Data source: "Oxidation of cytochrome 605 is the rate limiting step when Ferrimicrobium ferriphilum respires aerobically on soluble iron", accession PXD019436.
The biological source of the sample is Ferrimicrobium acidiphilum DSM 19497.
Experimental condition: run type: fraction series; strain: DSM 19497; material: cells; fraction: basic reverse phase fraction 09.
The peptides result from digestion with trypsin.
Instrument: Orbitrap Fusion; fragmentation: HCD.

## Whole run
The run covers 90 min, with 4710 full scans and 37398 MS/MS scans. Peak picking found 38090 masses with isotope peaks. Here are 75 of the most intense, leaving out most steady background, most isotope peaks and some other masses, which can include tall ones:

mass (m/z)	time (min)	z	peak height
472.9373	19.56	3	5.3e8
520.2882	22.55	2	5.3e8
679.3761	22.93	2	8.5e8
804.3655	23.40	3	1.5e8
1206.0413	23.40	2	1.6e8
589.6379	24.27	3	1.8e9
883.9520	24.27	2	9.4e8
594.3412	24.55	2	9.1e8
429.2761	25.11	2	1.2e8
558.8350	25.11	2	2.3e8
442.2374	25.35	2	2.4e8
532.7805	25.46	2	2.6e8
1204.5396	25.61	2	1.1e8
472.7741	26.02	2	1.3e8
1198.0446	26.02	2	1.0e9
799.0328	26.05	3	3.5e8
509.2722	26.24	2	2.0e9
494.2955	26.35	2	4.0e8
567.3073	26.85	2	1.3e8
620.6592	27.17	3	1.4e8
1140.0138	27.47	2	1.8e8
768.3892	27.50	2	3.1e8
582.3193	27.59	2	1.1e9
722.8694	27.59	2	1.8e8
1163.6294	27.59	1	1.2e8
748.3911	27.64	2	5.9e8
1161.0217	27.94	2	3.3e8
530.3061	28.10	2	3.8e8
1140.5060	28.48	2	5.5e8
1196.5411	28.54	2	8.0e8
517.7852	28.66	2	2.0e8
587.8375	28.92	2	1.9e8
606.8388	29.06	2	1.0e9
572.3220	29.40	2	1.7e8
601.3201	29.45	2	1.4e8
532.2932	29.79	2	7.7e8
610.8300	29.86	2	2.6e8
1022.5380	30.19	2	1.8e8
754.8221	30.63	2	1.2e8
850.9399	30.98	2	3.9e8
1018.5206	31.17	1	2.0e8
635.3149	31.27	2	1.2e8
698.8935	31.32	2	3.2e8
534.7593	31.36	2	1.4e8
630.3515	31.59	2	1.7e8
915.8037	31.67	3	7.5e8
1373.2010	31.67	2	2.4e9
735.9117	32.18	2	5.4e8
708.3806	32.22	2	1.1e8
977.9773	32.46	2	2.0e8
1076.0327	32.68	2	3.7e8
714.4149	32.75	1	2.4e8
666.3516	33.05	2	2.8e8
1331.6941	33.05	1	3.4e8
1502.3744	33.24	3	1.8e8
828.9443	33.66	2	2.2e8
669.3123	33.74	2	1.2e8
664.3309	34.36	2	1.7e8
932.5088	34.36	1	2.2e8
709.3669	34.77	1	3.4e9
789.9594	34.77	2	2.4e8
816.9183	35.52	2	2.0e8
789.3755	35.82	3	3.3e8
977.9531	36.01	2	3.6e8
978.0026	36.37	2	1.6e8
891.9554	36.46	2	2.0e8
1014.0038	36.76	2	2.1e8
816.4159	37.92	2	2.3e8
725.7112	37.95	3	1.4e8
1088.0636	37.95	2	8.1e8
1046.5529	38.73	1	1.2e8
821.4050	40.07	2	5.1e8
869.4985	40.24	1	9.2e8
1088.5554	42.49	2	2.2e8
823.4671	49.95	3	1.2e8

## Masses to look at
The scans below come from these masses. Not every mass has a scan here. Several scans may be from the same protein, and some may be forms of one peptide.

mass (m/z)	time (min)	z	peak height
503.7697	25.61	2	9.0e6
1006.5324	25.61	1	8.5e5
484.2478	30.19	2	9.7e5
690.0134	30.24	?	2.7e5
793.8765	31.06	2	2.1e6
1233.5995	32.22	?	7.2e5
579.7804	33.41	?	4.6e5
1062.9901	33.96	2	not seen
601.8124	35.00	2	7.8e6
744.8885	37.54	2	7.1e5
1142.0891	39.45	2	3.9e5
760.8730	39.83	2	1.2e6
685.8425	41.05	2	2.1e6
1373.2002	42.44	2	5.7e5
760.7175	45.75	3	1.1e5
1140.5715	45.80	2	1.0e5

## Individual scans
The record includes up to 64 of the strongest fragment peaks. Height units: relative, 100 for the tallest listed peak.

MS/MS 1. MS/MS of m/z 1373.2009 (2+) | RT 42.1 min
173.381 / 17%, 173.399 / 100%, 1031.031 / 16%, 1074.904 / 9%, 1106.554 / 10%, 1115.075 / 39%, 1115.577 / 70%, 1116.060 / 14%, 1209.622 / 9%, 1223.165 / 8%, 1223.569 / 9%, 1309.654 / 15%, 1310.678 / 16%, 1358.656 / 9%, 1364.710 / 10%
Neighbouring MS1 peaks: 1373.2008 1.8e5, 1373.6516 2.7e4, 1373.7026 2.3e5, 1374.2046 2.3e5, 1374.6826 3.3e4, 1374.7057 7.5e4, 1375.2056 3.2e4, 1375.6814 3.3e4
Possible identities: unassigned

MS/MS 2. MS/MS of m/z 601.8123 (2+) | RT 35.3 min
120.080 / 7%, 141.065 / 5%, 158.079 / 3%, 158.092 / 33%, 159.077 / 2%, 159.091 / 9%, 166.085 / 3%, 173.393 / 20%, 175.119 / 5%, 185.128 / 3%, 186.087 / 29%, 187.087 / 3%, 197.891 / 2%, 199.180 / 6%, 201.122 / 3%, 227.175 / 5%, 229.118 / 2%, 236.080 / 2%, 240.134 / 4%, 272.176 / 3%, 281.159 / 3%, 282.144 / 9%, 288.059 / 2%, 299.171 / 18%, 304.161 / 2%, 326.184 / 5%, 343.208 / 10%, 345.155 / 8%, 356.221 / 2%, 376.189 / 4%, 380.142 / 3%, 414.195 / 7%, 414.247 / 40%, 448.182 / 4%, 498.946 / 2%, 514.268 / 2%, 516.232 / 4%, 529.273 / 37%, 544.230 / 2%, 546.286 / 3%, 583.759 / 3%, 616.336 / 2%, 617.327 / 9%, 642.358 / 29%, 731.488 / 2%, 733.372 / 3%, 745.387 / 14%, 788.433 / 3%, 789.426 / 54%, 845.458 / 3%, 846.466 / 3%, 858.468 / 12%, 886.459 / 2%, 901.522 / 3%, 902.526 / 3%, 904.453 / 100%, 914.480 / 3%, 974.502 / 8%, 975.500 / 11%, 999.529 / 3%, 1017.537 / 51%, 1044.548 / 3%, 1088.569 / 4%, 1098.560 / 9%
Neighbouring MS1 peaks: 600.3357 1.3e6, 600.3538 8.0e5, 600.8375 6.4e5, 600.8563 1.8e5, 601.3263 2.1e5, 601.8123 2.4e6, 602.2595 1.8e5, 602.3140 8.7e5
Possible identities:
- NALDFLDAPAR (very strong)
Fragment annotation:
120.080 / 7% (immonium F), 141.065 / 5% (unknown), 158.079 / 3% (unknown), 158.092 / 33% (a2), 159.077 / 2% (unknown), 159.091 / 9% (unknown), 166.085 / 3% (unknown), 173.393 / 20% (unknown), 175.119 / 5% (y1), 185.128 / 3% (int. AL), 186.087 / 29% (b2), 187.087 / 3% (unknown), 197.891 / 2% (unknown), 199.180 / 6% (unknown), 201.122 / 3% (int. LD-CO), 227.175 / 5% (unknown), 229.118 / 2% (int. LD), 236.080 / 2% (unknown), 240.134 / 4% (int. APA), 272.176 / 3% (unknown), 281.159 / 3% (b3-H2O), 282.144 / 9% (b3-NH3), 288.059 / 2% (unknown), 299.171 / 18% (b3), 304.161 / 2% (unknown), 326.184 / 5% (y3-NH3), 343.208 / 10% (y3), 345.155 / 8% (unknown), 356.221 / 2% (unknown), 376.189 / 4% (int. LDF), 380.142 / 3% (unknown), 414.195 / 7% (b4), 414.247 / 40% (y4), 448.182 / 4% (unknown), 498.946 / 2% (unknown), 514.268 / 2% (unknown), 516.232 / 4% (unknown), 529.273 / 37% (y5), 544.230 / 2% (unknown), 546.286 / 3% (unknown), 583.759 / 3% (unknown), 616.336 / 2% (unknown), 617.327 / 9% (unknown), 642.358 / 29% (y6), 731.488 / 2% (unknown), 733.372 / 3% (unknown), 745.387 / 14% (unknown), 788.433 / 3% (unknown), 789.426 / 54% (y7), 845.458 / 3% (unknown), 846.466 / 3% (unknown), 858.468 / 12% (unknown), 886.459 / 2% (unknown), 901.522 / 3% (unknown), 902.526 / 3% (unknown), 904.453 / 100% (y8), 914.480 / 3% (unknown), 974.502 / 8% (unknown), 975.500 / 11% (unknown), 999.529 / 3% (y9-H2O), 1017.537 / 51% (y9), 1044.548 / 3% (unknown), 1088.569 / 4% (y10), 1098.560 / 9% (unknown)
Probably mixed in: SAWLQALEER, 2+, precursor 601.81. Ions: 159.077 is b2; 304.161 is y2; 345.155 is b3; 546.286 is y4; 617.327 is y5; 745.387 is y6; 858.468 is y7; 1044.548 is y8

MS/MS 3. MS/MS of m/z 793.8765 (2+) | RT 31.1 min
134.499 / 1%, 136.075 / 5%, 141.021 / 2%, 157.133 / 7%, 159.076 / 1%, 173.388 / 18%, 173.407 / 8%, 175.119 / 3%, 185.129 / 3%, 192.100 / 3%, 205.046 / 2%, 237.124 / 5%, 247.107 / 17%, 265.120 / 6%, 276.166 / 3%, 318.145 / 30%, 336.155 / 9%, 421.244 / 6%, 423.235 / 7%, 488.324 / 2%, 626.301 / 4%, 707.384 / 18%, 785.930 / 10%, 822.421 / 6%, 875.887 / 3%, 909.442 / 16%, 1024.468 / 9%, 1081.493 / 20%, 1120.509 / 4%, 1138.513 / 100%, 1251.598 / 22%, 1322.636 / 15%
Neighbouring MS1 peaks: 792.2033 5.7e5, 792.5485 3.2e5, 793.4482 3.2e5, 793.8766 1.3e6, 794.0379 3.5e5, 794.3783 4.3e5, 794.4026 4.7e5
Possible identities:
- YTAIGGDSDGNIFTR (very strong)
Fragment annotation:
134.499 / 1% (unknown), 136.075 / 5% (immonium Y), 141.021 / 2% (unknown), 157.133 / 7% (int. AI-CO), 159.076 / 1% (unknown), 173.388 / 18% (unknown), 173.407 / 8% (unknown), 175.119 / 3% (y1), 185.129 / 3% (int. AI), 192.100 / 3% (unknown), 205.046 / 2% (unknown), 237.124 / 5% (a2), 247.107 / 17% (b2-H2O), 265.120 / 6% (b2), 276.166 / 3% (y2), 318.145 / 30% (b3-H2O), 336.155 / 9% (b3), 421.244 / 6% (unknown), 423.235 / 7% (y3), 488.324 / 2% (unknown), 626.301 / 4% (y12++), 707.384 / 18% (y6), 785.930 / 10% (unknown), 822.421 / 6% (unknown), 875.887 / 3% (unknown), 909.442 / 16% (y8), 1024.468 / 9% (y9), 1081.493 / 20% (y10), 1120.509 / 4% (y11-H2O), 1138.513 / 100% (y11), 1251.598 / 22% (y12), 1322.636 / 15% (y13)

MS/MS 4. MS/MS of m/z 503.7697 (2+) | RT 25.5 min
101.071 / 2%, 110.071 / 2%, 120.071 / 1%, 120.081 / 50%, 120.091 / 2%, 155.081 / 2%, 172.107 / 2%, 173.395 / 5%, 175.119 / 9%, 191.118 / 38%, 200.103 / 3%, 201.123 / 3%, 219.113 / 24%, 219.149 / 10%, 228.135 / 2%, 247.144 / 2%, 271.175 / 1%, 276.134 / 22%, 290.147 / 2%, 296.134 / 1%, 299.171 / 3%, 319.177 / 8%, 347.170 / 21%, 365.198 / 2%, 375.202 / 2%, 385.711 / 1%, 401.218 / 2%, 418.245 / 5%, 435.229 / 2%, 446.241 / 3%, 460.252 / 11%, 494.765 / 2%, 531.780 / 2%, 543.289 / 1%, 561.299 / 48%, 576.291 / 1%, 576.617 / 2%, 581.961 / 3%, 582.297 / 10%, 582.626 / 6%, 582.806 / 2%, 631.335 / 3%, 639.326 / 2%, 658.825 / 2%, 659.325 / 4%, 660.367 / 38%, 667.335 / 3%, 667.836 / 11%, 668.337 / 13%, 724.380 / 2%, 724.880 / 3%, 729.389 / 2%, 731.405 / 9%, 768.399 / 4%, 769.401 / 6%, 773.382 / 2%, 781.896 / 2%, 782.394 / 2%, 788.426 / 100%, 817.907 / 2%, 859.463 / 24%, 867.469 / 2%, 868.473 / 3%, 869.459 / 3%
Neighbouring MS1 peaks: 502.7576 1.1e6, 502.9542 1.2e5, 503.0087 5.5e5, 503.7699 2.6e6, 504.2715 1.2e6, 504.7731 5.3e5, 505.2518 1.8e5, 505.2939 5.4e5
Possible identities:
- FAGAVTLGDR (very strong)
Fragment annotation:
101.071 / 2% (unknown), 110.071 / 2% (unknown), 120.071 / 1% (unknown), 120.081 / 50% (immonium F), 120.091 / 2% (unknown), 155.081 / 2% (unknown), 172.107 / 2% (unknown), 173.395 / 5% (unknown), 175.119 / 9% (y1), 191.118 / 38% (a2), 200.103 / 3% (int. AGA), 201.123 / 3% (int. VT), 219.113 / 24% (b2), 219.149 / 10% (unknown), 228.135 / 2% (int. GAV), 247.144 / 2% (unknown), 271.175 / 1% (unknown), 276.134 / 22% (b3), 290.147 / 2% (y2), 296.134 / 1% (unknown), 299.171 / 3% (int. AGAV), 319.177 / 8% (a4), 347.170 / 21% (b4), 365.198 / 2% (unknown), 375.202 / 2% (unknown), 385.711 / 1% (y8-H2O++), 401.218 / 2% (unknown), 418.245 / 5% (a5), 435.229 / 2% (unknown), 446.241 / 3% (b5), 460.252 / 11% (y4), 494.765 / 2% (prec-H2O++), 531.780 / 2% (unknown), 543.289 / 1% (y5-H2O), 561.299 / 48% (y5), 576.291 / 1% (unknown), 576.617 / 2% (unknown), 581.961 / 3% (unknown), 582.297 / 10% (unknown), 582.626 / 6% (unknown), 582.806 / 2% (unknown), 631.335 / 3% (unknown), 639.326 / 2% (unknown), 658.825 / 2% (unknown), 659.325 / 4% (unknown), 660.367 / 38% (b7), 667.335 / 3% (unknown), 667.836 / 11% (unknown), 668.337 / 13% (unknown), 724.380 / 2% (unknown), 724.880 / 3% (unknown), 729.389 / 2% (unknown), 731.405 / 9% (y7), 768.399 / 4% (unknown), 769.401 / 6% (unknown), 773.382 / 2% (unknown), 781.896 / 2% (unknown), 782.394 / 2% (unknown), 788.426 / 100% (y8), 817.907 / 2% (unknown), 859.463 / 24% (y9), 867.469 / 2% (unknown), 868.473 / 3% (unknown), 869.459 / 3% (unknown)

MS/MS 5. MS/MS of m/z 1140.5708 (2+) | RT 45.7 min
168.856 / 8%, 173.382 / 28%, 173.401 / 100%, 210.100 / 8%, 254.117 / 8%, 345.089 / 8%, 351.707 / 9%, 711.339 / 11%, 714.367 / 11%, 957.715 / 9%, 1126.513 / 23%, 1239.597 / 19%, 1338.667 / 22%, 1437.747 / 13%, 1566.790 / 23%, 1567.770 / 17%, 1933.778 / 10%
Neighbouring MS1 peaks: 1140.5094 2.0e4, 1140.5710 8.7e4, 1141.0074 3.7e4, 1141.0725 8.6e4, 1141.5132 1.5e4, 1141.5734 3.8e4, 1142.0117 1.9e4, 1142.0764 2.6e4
Possible identities:
- DLSELGVEVVLSEQAYSAGTGR (strong)
Fragment annotation:
168.856 / 8% (unknown), 173.382 / 28% (unknown), 173.401 / 100% (unknown), 210.100 / 8% (unknown), 254.117 / 8% (unknown), 345.089 / 8% (unknown), 351.707 / 9% (unknown), 711.339 / 11% (y7), 714.367 / 11% (b7), 957.715 / 9% (unknown), 1126.513 / 23% (y11), 1239.597 / 19% (y12), 1338.667 / 22% (y13), 1437.747 / 13% (y14), 1566.790 / 23% (y15), 1567.770 / 17% (unknown), 1933.778 / 10% (unknown)

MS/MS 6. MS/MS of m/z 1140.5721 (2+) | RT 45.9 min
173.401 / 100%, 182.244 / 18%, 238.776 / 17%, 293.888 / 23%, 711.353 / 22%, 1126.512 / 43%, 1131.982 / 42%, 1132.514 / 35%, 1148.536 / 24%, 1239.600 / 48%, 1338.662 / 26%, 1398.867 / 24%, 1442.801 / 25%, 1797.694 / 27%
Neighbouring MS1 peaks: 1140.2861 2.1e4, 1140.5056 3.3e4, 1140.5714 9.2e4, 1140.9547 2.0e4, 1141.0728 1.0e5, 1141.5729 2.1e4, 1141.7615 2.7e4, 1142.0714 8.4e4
The same precursor as scan 5 and at about the same time. The peaks in common include scan 5's y7, y11, y12 and y13.
Possible identities:
- DLSELGVEVVLSEQAYSAGTGR (weak)
Fragment annotation:
173.401 / 100% (unknown), 182.244 / 18% (unknown), 238.776 / 17% (unknown), 293.888 / 23% (unknown), 711.353 / 22% (y7), 1126.512 / 43% (y11), 1131.982 / 42% (unknown), 1132.514 / 35% (unknown), 1148.536 / 24% (unknown), 1239.600 / 48% (y12), 1338.662 / 26% (y13), 1398.867 / 24% (unknown), 1442.801 / 25% (unknown), 1797.694 / 27% (unknown)

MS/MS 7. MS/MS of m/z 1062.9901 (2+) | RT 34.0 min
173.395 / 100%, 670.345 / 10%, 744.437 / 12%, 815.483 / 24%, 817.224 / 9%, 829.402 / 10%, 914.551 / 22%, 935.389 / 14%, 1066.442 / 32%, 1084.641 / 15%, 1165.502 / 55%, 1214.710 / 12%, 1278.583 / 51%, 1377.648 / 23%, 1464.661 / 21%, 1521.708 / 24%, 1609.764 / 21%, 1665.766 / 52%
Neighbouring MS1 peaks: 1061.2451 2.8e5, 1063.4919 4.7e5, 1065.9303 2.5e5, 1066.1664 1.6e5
Possible identities:
- AGSMLGSGSVIVMDDSSC(+57.02)PVR (strong)
Fragment annotation:
173.395 / 100% (unknown), 670.345 / 10% (unknown), 744.437 / 12% (unknown), 815.483 / 24% (unknown), 817.224 / 9% (unknown), 829.402 / 10% (b10-H2O), 914.551 / 22% (unknown), 935.389 / 14% (y8), 1066.442 / 32% (y9), 1084.641 / 15% (unknown), 1165.502 / 55% (y10), 1214.710 / 12% (unknown), 1278.583 / 51% (y11), 1377.648 / 23% (y12), 1464.661 / 21% (y13), 1521.708 / 24% (y14), 1609.764 / 21% (unknown), 1665.766 / 52% (y16)

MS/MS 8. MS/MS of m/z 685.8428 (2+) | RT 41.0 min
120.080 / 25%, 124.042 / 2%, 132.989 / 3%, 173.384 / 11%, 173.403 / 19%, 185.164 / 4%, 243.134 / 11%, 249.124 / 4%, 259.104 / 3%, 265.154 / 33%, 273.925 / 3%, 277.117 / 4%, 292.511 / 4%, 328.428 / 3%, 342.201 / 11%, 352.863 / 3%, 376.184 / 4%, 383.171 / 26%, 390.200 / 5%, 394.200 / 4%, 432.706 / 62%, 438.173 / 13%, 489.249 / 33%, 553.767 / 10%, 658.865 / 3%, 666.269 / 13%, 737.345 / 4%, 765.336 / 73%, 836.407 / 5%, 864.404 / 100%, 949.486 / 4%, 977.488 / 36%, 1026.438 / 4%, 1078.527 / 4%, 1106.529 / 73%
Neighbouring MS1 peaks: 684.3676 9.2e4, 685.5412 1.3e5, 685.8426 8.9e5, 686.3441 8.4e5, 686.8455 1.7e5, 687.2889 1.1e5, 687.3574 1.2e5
Possible identities:
- HGDGAPMVVIEFV (very strong)
Fragment annotation:
120.080 / 25% (immonium F), 124.042 / 2% (unknown), 132.989 / 3% (unknown), 173.384 / 11% (unknown), 173.403 / 19% (unknown), 185.164 / 4% (unknown), 243.134 / 11% (int. IE), 249.124 / 4% (int. EF-CO), 259.104 / 3% (unknown), 265.154 / 33% (y2), 273.925 / 3% (unknown), 277.117 / 4% (int. EF), 292.511 / 4% (unknown), 328.428 / 3% (unknown), 342.201 / 11% (int. VIE), 352.863 / 3% (unknown), 376.184 / 4% (y3-H2O), 383.171 / 26% (b8++), 390.200 / 5% (int. IEF), 394.200 / 4% (y3), 432.706 / 62% (b9++), 438.173 / 13% (b5), 489.249 / 33% (b10++), 553.767 / 10% (b11++), 658.865 / 3% (unknown), 666.269 / 13% (b7), 737.345 / 4% (a8), 765.336 / 73% (b8), 836.407 / 5% (a9), 864.404 / 100% (b9), 949.486 / 4% (unknown), 977.488 / 36% (b10), 1026.438 / 4% (unknown), 1078.527 / 4% (unknown), 1106.529 / 73% (b11)

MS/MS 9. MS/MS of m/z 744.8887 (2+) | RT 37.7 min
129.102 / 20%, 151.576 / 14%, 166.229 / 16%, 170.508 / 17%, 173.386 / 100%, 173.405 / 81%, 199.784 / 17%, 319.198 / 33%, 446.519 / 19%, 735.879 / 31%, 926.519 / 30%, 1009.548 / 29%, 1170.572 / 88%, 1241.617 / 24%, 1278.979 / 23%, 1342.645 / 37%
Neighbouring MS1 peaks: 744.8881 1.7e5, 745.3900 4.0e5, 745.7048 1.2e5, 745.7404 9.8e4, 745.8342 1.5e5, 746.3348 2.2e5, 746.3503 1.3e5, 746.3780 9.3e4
Possible identities:
- (-17.03)-QVIAFLRDEDATK (strong)
Fragment annotation:
129.102 / 20% (y1-H2O), 151.576 / 14% (unknown), 166.229 / 16% (unknown), 170.508 / 17% (unknown), 173.386 / 100% (unknown), 173.405 / 81% (unknown), 199.784 / 17% (unknown), 319.198 / 33% (y3), 446.519 / 19% (unknown), 735.879 / 31% (prec-H2O++), 926.519 / 30% (b8), 1009.548 / 29% (unknown), 1170.572 / 88% (b10), 1241.617 / 24% (b11), 1278.979 / 23% (unknown), 1342.645 / 37% (b12)

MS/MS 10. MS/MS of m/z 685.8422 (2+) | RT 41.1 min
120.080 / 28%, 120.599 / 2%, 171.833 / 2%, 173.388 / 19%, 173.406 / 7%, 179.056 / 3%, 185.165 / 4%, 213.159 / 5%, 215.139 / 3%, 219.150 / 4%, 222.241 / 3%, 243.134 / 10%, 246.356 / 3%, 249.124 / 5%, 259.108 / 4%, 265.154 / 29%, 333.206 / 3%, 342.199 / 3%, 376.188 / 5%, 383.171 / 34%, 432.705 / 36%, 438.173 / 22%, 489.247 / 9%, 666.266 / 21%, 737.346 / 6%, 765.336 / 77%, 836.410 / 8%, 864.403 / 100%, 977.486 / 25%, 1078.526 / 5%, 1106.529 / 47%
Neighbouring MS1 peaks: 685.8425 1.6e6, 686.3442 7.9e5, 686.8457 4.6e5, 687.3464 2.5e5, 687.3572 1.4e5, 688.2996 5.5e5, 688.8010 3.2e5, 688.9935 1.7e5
Same precursor as scan 8 and at about the same time. Shared peaks include scan 8's b8, b8++, b9, b9++, b10, b10++, b11 and y2.
Possible identities:
- HGDGAPMVVIEFV (very strong)
Fragment annotation:
120.080 / 28% (immonium F), 120.599 / 2% (unknown), 171.833 / 2% (unknown), 173.388 / 19% (unknown), 173.406 / 7% (unknown), 179.056 / 3% (unknown), 185.165 / 4% (int. VI-CO), 213.159 / 5% (int. VI), 215.139 / 3% (int. IE-CO), 219.150 / 4% (unknown), 222.241 / 3% (unknown), 243.134 / 10% (int. IE), 246.356 / 3% (unknown), 249.124 / 5% (unknown), 259.108 / 4% (b6-H2O++), 265.154 / 29% (y2), 333.206 / 3% (unknown), 342.199 / 3% (int. VIE), 376.188 / 5% (y3-H2O), 383.171 / 34% (b8++), 432.705 / 36% (b9++), 438.173 / 22% (b5), 489.247 / 9% (b10++), 666.266 / 21% (b7), 737.346 / 6% (unknown), 765.336 / 77% (b8), 836.410 / 8% (a9), 864.403 / 100% (b9), 977.486 / 25% (b10), 1078.526 / 5% (unknown), 1106.529 / 47% (b11)

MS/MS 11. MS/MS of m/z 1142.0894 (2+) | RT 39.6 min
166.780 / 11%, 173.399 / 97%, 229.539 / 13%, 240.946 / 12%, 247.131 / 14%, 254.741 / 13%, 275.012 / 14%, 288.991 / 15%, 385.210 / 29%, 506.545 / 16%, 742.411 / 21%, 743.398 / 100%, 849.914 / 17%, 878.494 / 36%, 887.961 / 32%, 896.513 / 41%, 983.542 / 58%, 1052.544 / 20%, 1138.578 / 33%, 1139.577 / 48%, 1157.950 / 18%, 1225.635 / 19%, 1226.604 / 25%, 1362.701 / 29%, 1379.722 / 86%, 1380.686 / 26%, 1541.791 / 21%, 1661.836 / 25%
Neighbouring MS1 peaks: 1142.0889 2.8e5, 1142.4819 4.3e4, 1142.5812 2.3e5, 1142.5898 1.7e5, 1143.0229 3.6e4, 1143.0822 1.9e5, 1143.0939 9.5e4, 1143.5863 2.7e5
Possible identities: unassigned

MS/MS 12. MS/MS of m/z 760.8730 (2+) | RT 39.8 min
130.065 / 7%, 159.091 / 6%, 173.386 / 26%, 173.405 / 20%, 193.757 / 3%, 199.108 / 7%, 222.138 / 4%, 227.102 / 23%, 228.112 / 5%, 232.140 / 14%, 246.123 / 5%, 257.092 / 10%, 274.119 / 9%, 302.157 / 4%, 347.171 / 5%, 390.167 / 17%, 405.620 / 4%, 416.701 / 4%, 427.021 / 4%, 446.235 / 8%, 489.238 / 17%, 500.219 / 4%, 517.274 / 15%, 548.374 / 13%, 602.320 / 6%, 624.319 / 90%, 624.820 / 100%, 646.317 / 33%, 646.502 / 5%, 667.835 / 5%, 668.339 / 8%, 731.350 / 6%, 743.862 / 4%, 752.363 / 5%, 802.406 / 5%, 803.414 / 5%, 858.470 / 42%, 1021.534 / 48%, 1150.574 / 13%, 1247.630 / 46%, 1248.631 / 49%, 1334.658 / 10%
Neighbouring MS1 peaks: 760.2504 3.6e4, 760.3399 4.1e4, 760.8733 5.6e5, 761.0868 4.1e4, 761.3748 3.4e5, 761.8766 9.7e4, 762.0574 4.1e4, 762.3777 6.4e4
Possible identities:
- WSPEYVIEAVDGR (very strong)
Fragment annotation:
130.065 / 7% (unknown), 159.091 / 6% (immonium W), 173.386 / 26% (unknown), 173.405 / 20% (unknown), 193.757 / 3% (unknown), 199.108 / 7% (int. PE-CO), 222.138 / 4% (unknown), 227.102 / 23% (int. PE), 228.112 / 5% (unknown), 232.140 / 14% (y2), 246.123 / 5% (a2), 257.092 / 10% (unknown), 274.119 / 9% (b2), 302.157 / 4% (unknown), 347.171 / 5% (y3), 390.167 / 17% (int. PEY), 405.620 / 4% (unknown), 416.701 / 4% (unknown), 427.021 / 4% (unknown), 446.235 / 8% (y4), 489.238 / 17% (int. PEYV), 500.219 / 4% (b4), 517.274 / 15% (y5), 548.374 / 13% (unknown), 602.320 / 6% (int. PEYVI), 624.319 / 90% (y11++), 624.820 / 100% (y11++ iso1), 646.317 / 33% (y6), 646.502 / 5% (unknown), 667.835 / 5% (y12++), 668.339 / 8% (y12++ iso1), 731.350 / 6% (unknown), 743.862 / 4% (unknown), 752.363 / 5% (prec-NH3++), 802.406 / 5% (unknown), 803.414 / 5% (unknown), 858.470 / 42% (y8), 1021.534 / 48% (y9), 1150.574 / 13% (y10), 1247.630 / 46% (y11), 1248.631 / 49% (y11 iso1), 1334.658 / 10% (y12)

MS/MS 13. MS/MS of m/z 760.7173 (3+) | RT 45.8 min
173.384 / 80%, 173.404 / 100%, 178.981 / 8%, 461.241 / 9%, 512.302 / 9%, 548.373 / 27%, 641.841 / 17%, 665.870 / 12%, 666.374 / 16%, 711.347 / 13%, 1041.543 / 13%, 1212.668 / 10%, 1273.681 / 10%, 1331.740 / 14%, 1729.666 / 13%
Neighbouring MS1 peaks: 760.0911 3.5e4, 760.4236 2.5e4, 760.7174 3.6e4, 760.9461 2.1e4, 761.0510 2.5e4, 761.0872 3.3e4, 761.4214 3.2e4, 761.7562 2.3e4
Possible identities:
- DLSELGVEVVLSEQAYSAGTGR (weak)
Fragment annotation:
173.384 / 80% (unknown), 173.404 / 100% (unknown), 178.981 / 8% (unknown), 461.241 / 9% (y5), 512.302 / 9% (unknown), 548.373 / 27% (unknown), 641.841 / 17% (unknown), 665.870 / 12% (unknown), 666.374 / 16% (unknown), 711.347 / 13% (y7), 1041.543 / 13% (b10), 1212.668 / 10% (unknown), 1273.681 / 10% (unknown), 1331.740 / 14% (unknown), 1729.666 / 13% (unknown)

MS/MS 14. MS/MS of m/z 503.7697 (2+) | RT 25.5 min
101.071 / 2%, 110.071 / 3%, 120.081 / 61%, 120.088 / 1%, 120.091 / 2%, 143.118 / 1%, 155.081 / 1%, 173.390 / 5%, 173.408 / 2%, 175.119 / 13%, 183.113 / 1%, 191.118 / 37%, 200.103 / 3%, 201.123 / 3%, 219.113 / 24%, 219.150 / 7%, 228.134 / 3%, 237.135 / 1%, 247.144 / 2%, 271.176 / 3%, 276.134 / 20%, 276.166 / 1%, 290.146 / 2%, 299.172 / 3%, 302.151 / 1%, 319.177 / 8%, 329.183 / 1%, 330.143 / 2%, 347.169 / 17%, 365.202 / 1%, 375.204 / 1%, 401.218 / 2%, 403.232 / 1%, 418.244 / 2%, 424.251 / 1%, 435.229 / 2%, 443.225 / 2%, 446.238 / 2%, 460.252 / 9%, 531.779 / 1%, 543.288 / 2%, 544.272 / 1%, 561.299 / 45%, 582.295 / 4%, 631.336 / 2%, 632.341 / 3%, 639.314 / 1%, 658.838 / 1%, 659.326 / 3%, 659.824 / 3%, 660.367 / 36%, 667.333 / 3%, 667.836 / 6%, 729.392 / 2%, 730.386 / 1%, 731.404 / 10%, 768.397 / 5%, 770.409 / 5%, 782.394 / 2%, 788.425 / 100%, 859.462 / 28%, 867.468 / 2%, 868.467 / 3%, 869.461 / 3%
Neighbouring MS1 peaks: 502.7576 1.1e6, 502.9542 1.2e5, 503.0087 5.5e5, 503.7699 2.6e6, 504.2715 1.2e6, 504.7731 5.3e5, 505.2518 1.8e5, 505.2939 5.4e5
Same precursor as scan 4 and at about the same time. Recurring here: scan 4's b7, y1, y2, y4, y5, y7, y8 and y9.
Possible identities:
- FAGAVTLGDR (very strong)
Fragment annotation:
101.071 / 2% (unknown), 110.071 / 3% (unknown), 120.081 / 61% (immonium F), 120.088 / 1% (unknown), 120.091 / 2% (unknown), 143.118 / 1% (unknown), 155.081 / 1% (unknown), 173.390 / 5% (unknown), 173.408 / 2% (unknown), 175.119 / 13% (y1), 183.113 / 1% (int. VT-H2O), 191.118 / 37% (a2), 200.103 / 3% (int. AGA), 201.123 / 3% (int. VT), 219.113 / 24% (b2), 219.150 / 7% (unknown), 228.134 / 3% (int. GAV), 237.135 / 1% (unknown), 247.144 / 2% (unknown), 271.176 / 3% (unknown), 276.134 / 20% (b3), 276.166 / 1% (unknown), 290.146 / 2% (y2), 299.172 / 3% (int. AGAV), 302.151 / 1% (unknown), 319.177 / 8% (a4), 329.183 / 1% (int. GAVT), 330.143 / 2% (y3-NH3), 347.169 / 17% (b4), 365.202 / 1% (unknown), 375.204 / 1% (unknown), 401.218 / 2% (unknown), 403.232 / 1% (unknown), 418.244 / 2% (a5), 424.251 / 1% (unknown), 435.229 / 2% (unknown), 443.225 / 2% (y4-NH3), 446.238 / 2% (b5), 460.252 / 9% (y4), 531.779 / 1% (unknown), 543.288 / 2% (y5-H2O), 544.272 / 1% (y5-NH3), 561.299 / 45% (y5), 582.295 / 4% (unknown), 631.336 / 2% (unknown), 632.341 / 3% (unknown), 639.314 / 1% (unknown), 658.838 / 1% (unknown), 659.326 / 3% (unknown), 659.824 / 3% (unknown), 660.367 / 36% (b7), 667.333 / 3% (unknown), 667.836 / 6% (unknown), 729.392 / 2% (unknown), 730.386 / 1% (unknown), 731.404 / 10% (y7), 768.397 / 5% (unknown), 770.409 / 5% (y8-H2O), 782.394 / 2% (unknown), 788.425 / 100% (y8), 859.462 / 28% (y9), 867.468 / 2% (unknown), 868.467 / 3% (unknown), 869.461 / 3% (unknown)
Probably mixed in: FVQADIGNTGHVHEVLDR, 4+, precursor 502.51. Ions: 247.144 is b2; 375.204 is b3; 403.232 is y3; 631.336 is y5; 768.397 is y6; 867.468 is y7

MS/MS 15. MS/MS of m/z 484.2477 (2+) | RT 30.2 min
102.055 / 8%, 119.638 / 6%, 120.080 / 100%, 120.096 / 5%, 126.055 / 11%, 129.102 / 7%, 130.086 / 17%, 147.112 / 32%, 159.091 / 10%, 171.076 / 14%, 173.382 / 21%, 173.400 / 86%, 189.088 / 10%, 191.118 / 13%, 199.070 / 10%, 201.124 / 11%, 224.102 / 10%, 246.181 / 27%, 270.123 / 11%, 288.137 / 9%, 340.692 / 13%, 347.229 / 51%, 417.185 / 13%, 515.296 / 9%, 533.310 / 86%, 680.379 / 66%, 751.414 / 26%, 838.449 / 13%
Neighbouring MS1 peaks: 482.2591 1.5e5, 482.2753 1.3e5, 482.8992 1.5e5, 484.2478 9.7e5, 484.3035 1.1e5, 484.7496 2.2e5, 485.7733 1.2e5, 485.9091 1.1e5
Possible identities:
- ESAFWTVK (very strong)
Fragment annotation:
102.055 / 8% (a1), 119.638 / 6% (unknown), 120.080 / 100% (immonium F), 120.096 / 5% (unknown), 126.055 / 11% (unknown), 129.102 / 7% (y1-H2O), 130.086 / 17% (y1-NH3), 147.112 / 32% (y1), 159.091 / 10% (immonium W), 171.076 / 14% (unknown), 173.382 / 21% (unknown), 173.400 / 86% (unknown), 189.088 / 10% (a2), 191.118 / 13% (unknown), 199.070 / 10% (b2-H2O), 201.124 / 11% (int. TV), 224.102 / 10% (unknown), 246.181 / 27% (y2), 270.123 / 11% (int. WT-H2O), 288.137 / 9% (int. WT), 340.692 / 13% (y5++), 347.229 / 51% (y3), 417.185 / 13% (unknown), 515.296 / 9% (y4-H2O), 533.310 / 86% (y4), 680.379 / 66% (y5), 751.414 / 26% (y6), 838.449 / 13% (y7)

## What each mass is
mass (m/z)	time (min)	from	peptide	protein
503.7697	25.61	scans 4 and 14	FAGAVTLGDR	ydjH
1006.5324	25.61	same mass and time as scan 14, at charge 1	FAGAVTLGDR	ydjH
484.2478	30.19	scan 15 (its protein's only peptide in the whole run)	ESAFWTVK	Putative FAD-linked oxidoreductase (A0A0D8FV77) (rests on one peptide)
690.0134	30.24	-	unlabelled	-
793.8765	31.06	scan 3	YTAIGGDSDGNIFTR	ydjH
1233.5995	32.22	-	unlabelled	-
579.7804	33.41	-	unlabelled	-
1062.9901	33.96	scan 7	AGSMLGSGSVIVMDDSSC(+57.02)PVR	nqo1
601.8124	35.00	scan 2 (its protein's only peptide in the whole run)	NALDFLDAPAR	Anion-transporting ATPase (A0A0D8FVU0) (rests on one peptide)
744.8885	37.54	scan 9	(-17.03)-QVIAFLRDEDATK	rplQ
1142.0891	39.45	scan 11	unlabelled	-
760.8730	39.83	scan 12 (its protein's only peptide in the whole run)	WSPEYVIEAVDGR	truA (rests on one peptide)
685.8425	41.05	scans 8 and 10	HGDGAPMVVIEFV	rplQ
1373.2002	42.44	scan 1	unlabelled	-
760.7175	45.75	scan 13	DLSELGVEVVLSEQAYSAGTGR (uncertain)	ydjH, if the peptide is right
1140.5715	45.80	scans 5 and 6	DLSELGVEVVLSEQAYSAGTGR	ydjH

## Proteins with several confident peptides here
- Scans 3, 4, 5 and 14: 3 peptides of Putative sugar kinase YdjH (ydjH, A0A0D8FYT1). These scans cover residues 79-115 and 240-249 of its 334 residues. Scans 6 and 13 may belong here too.
- Scans 8, 9 and 10: 2 peptides of Large ribosomal subunit protein bL17 (rplQ, A0A0D8FXQ4). These scans cover residues 67-79 and 106-118 of its 118 residues.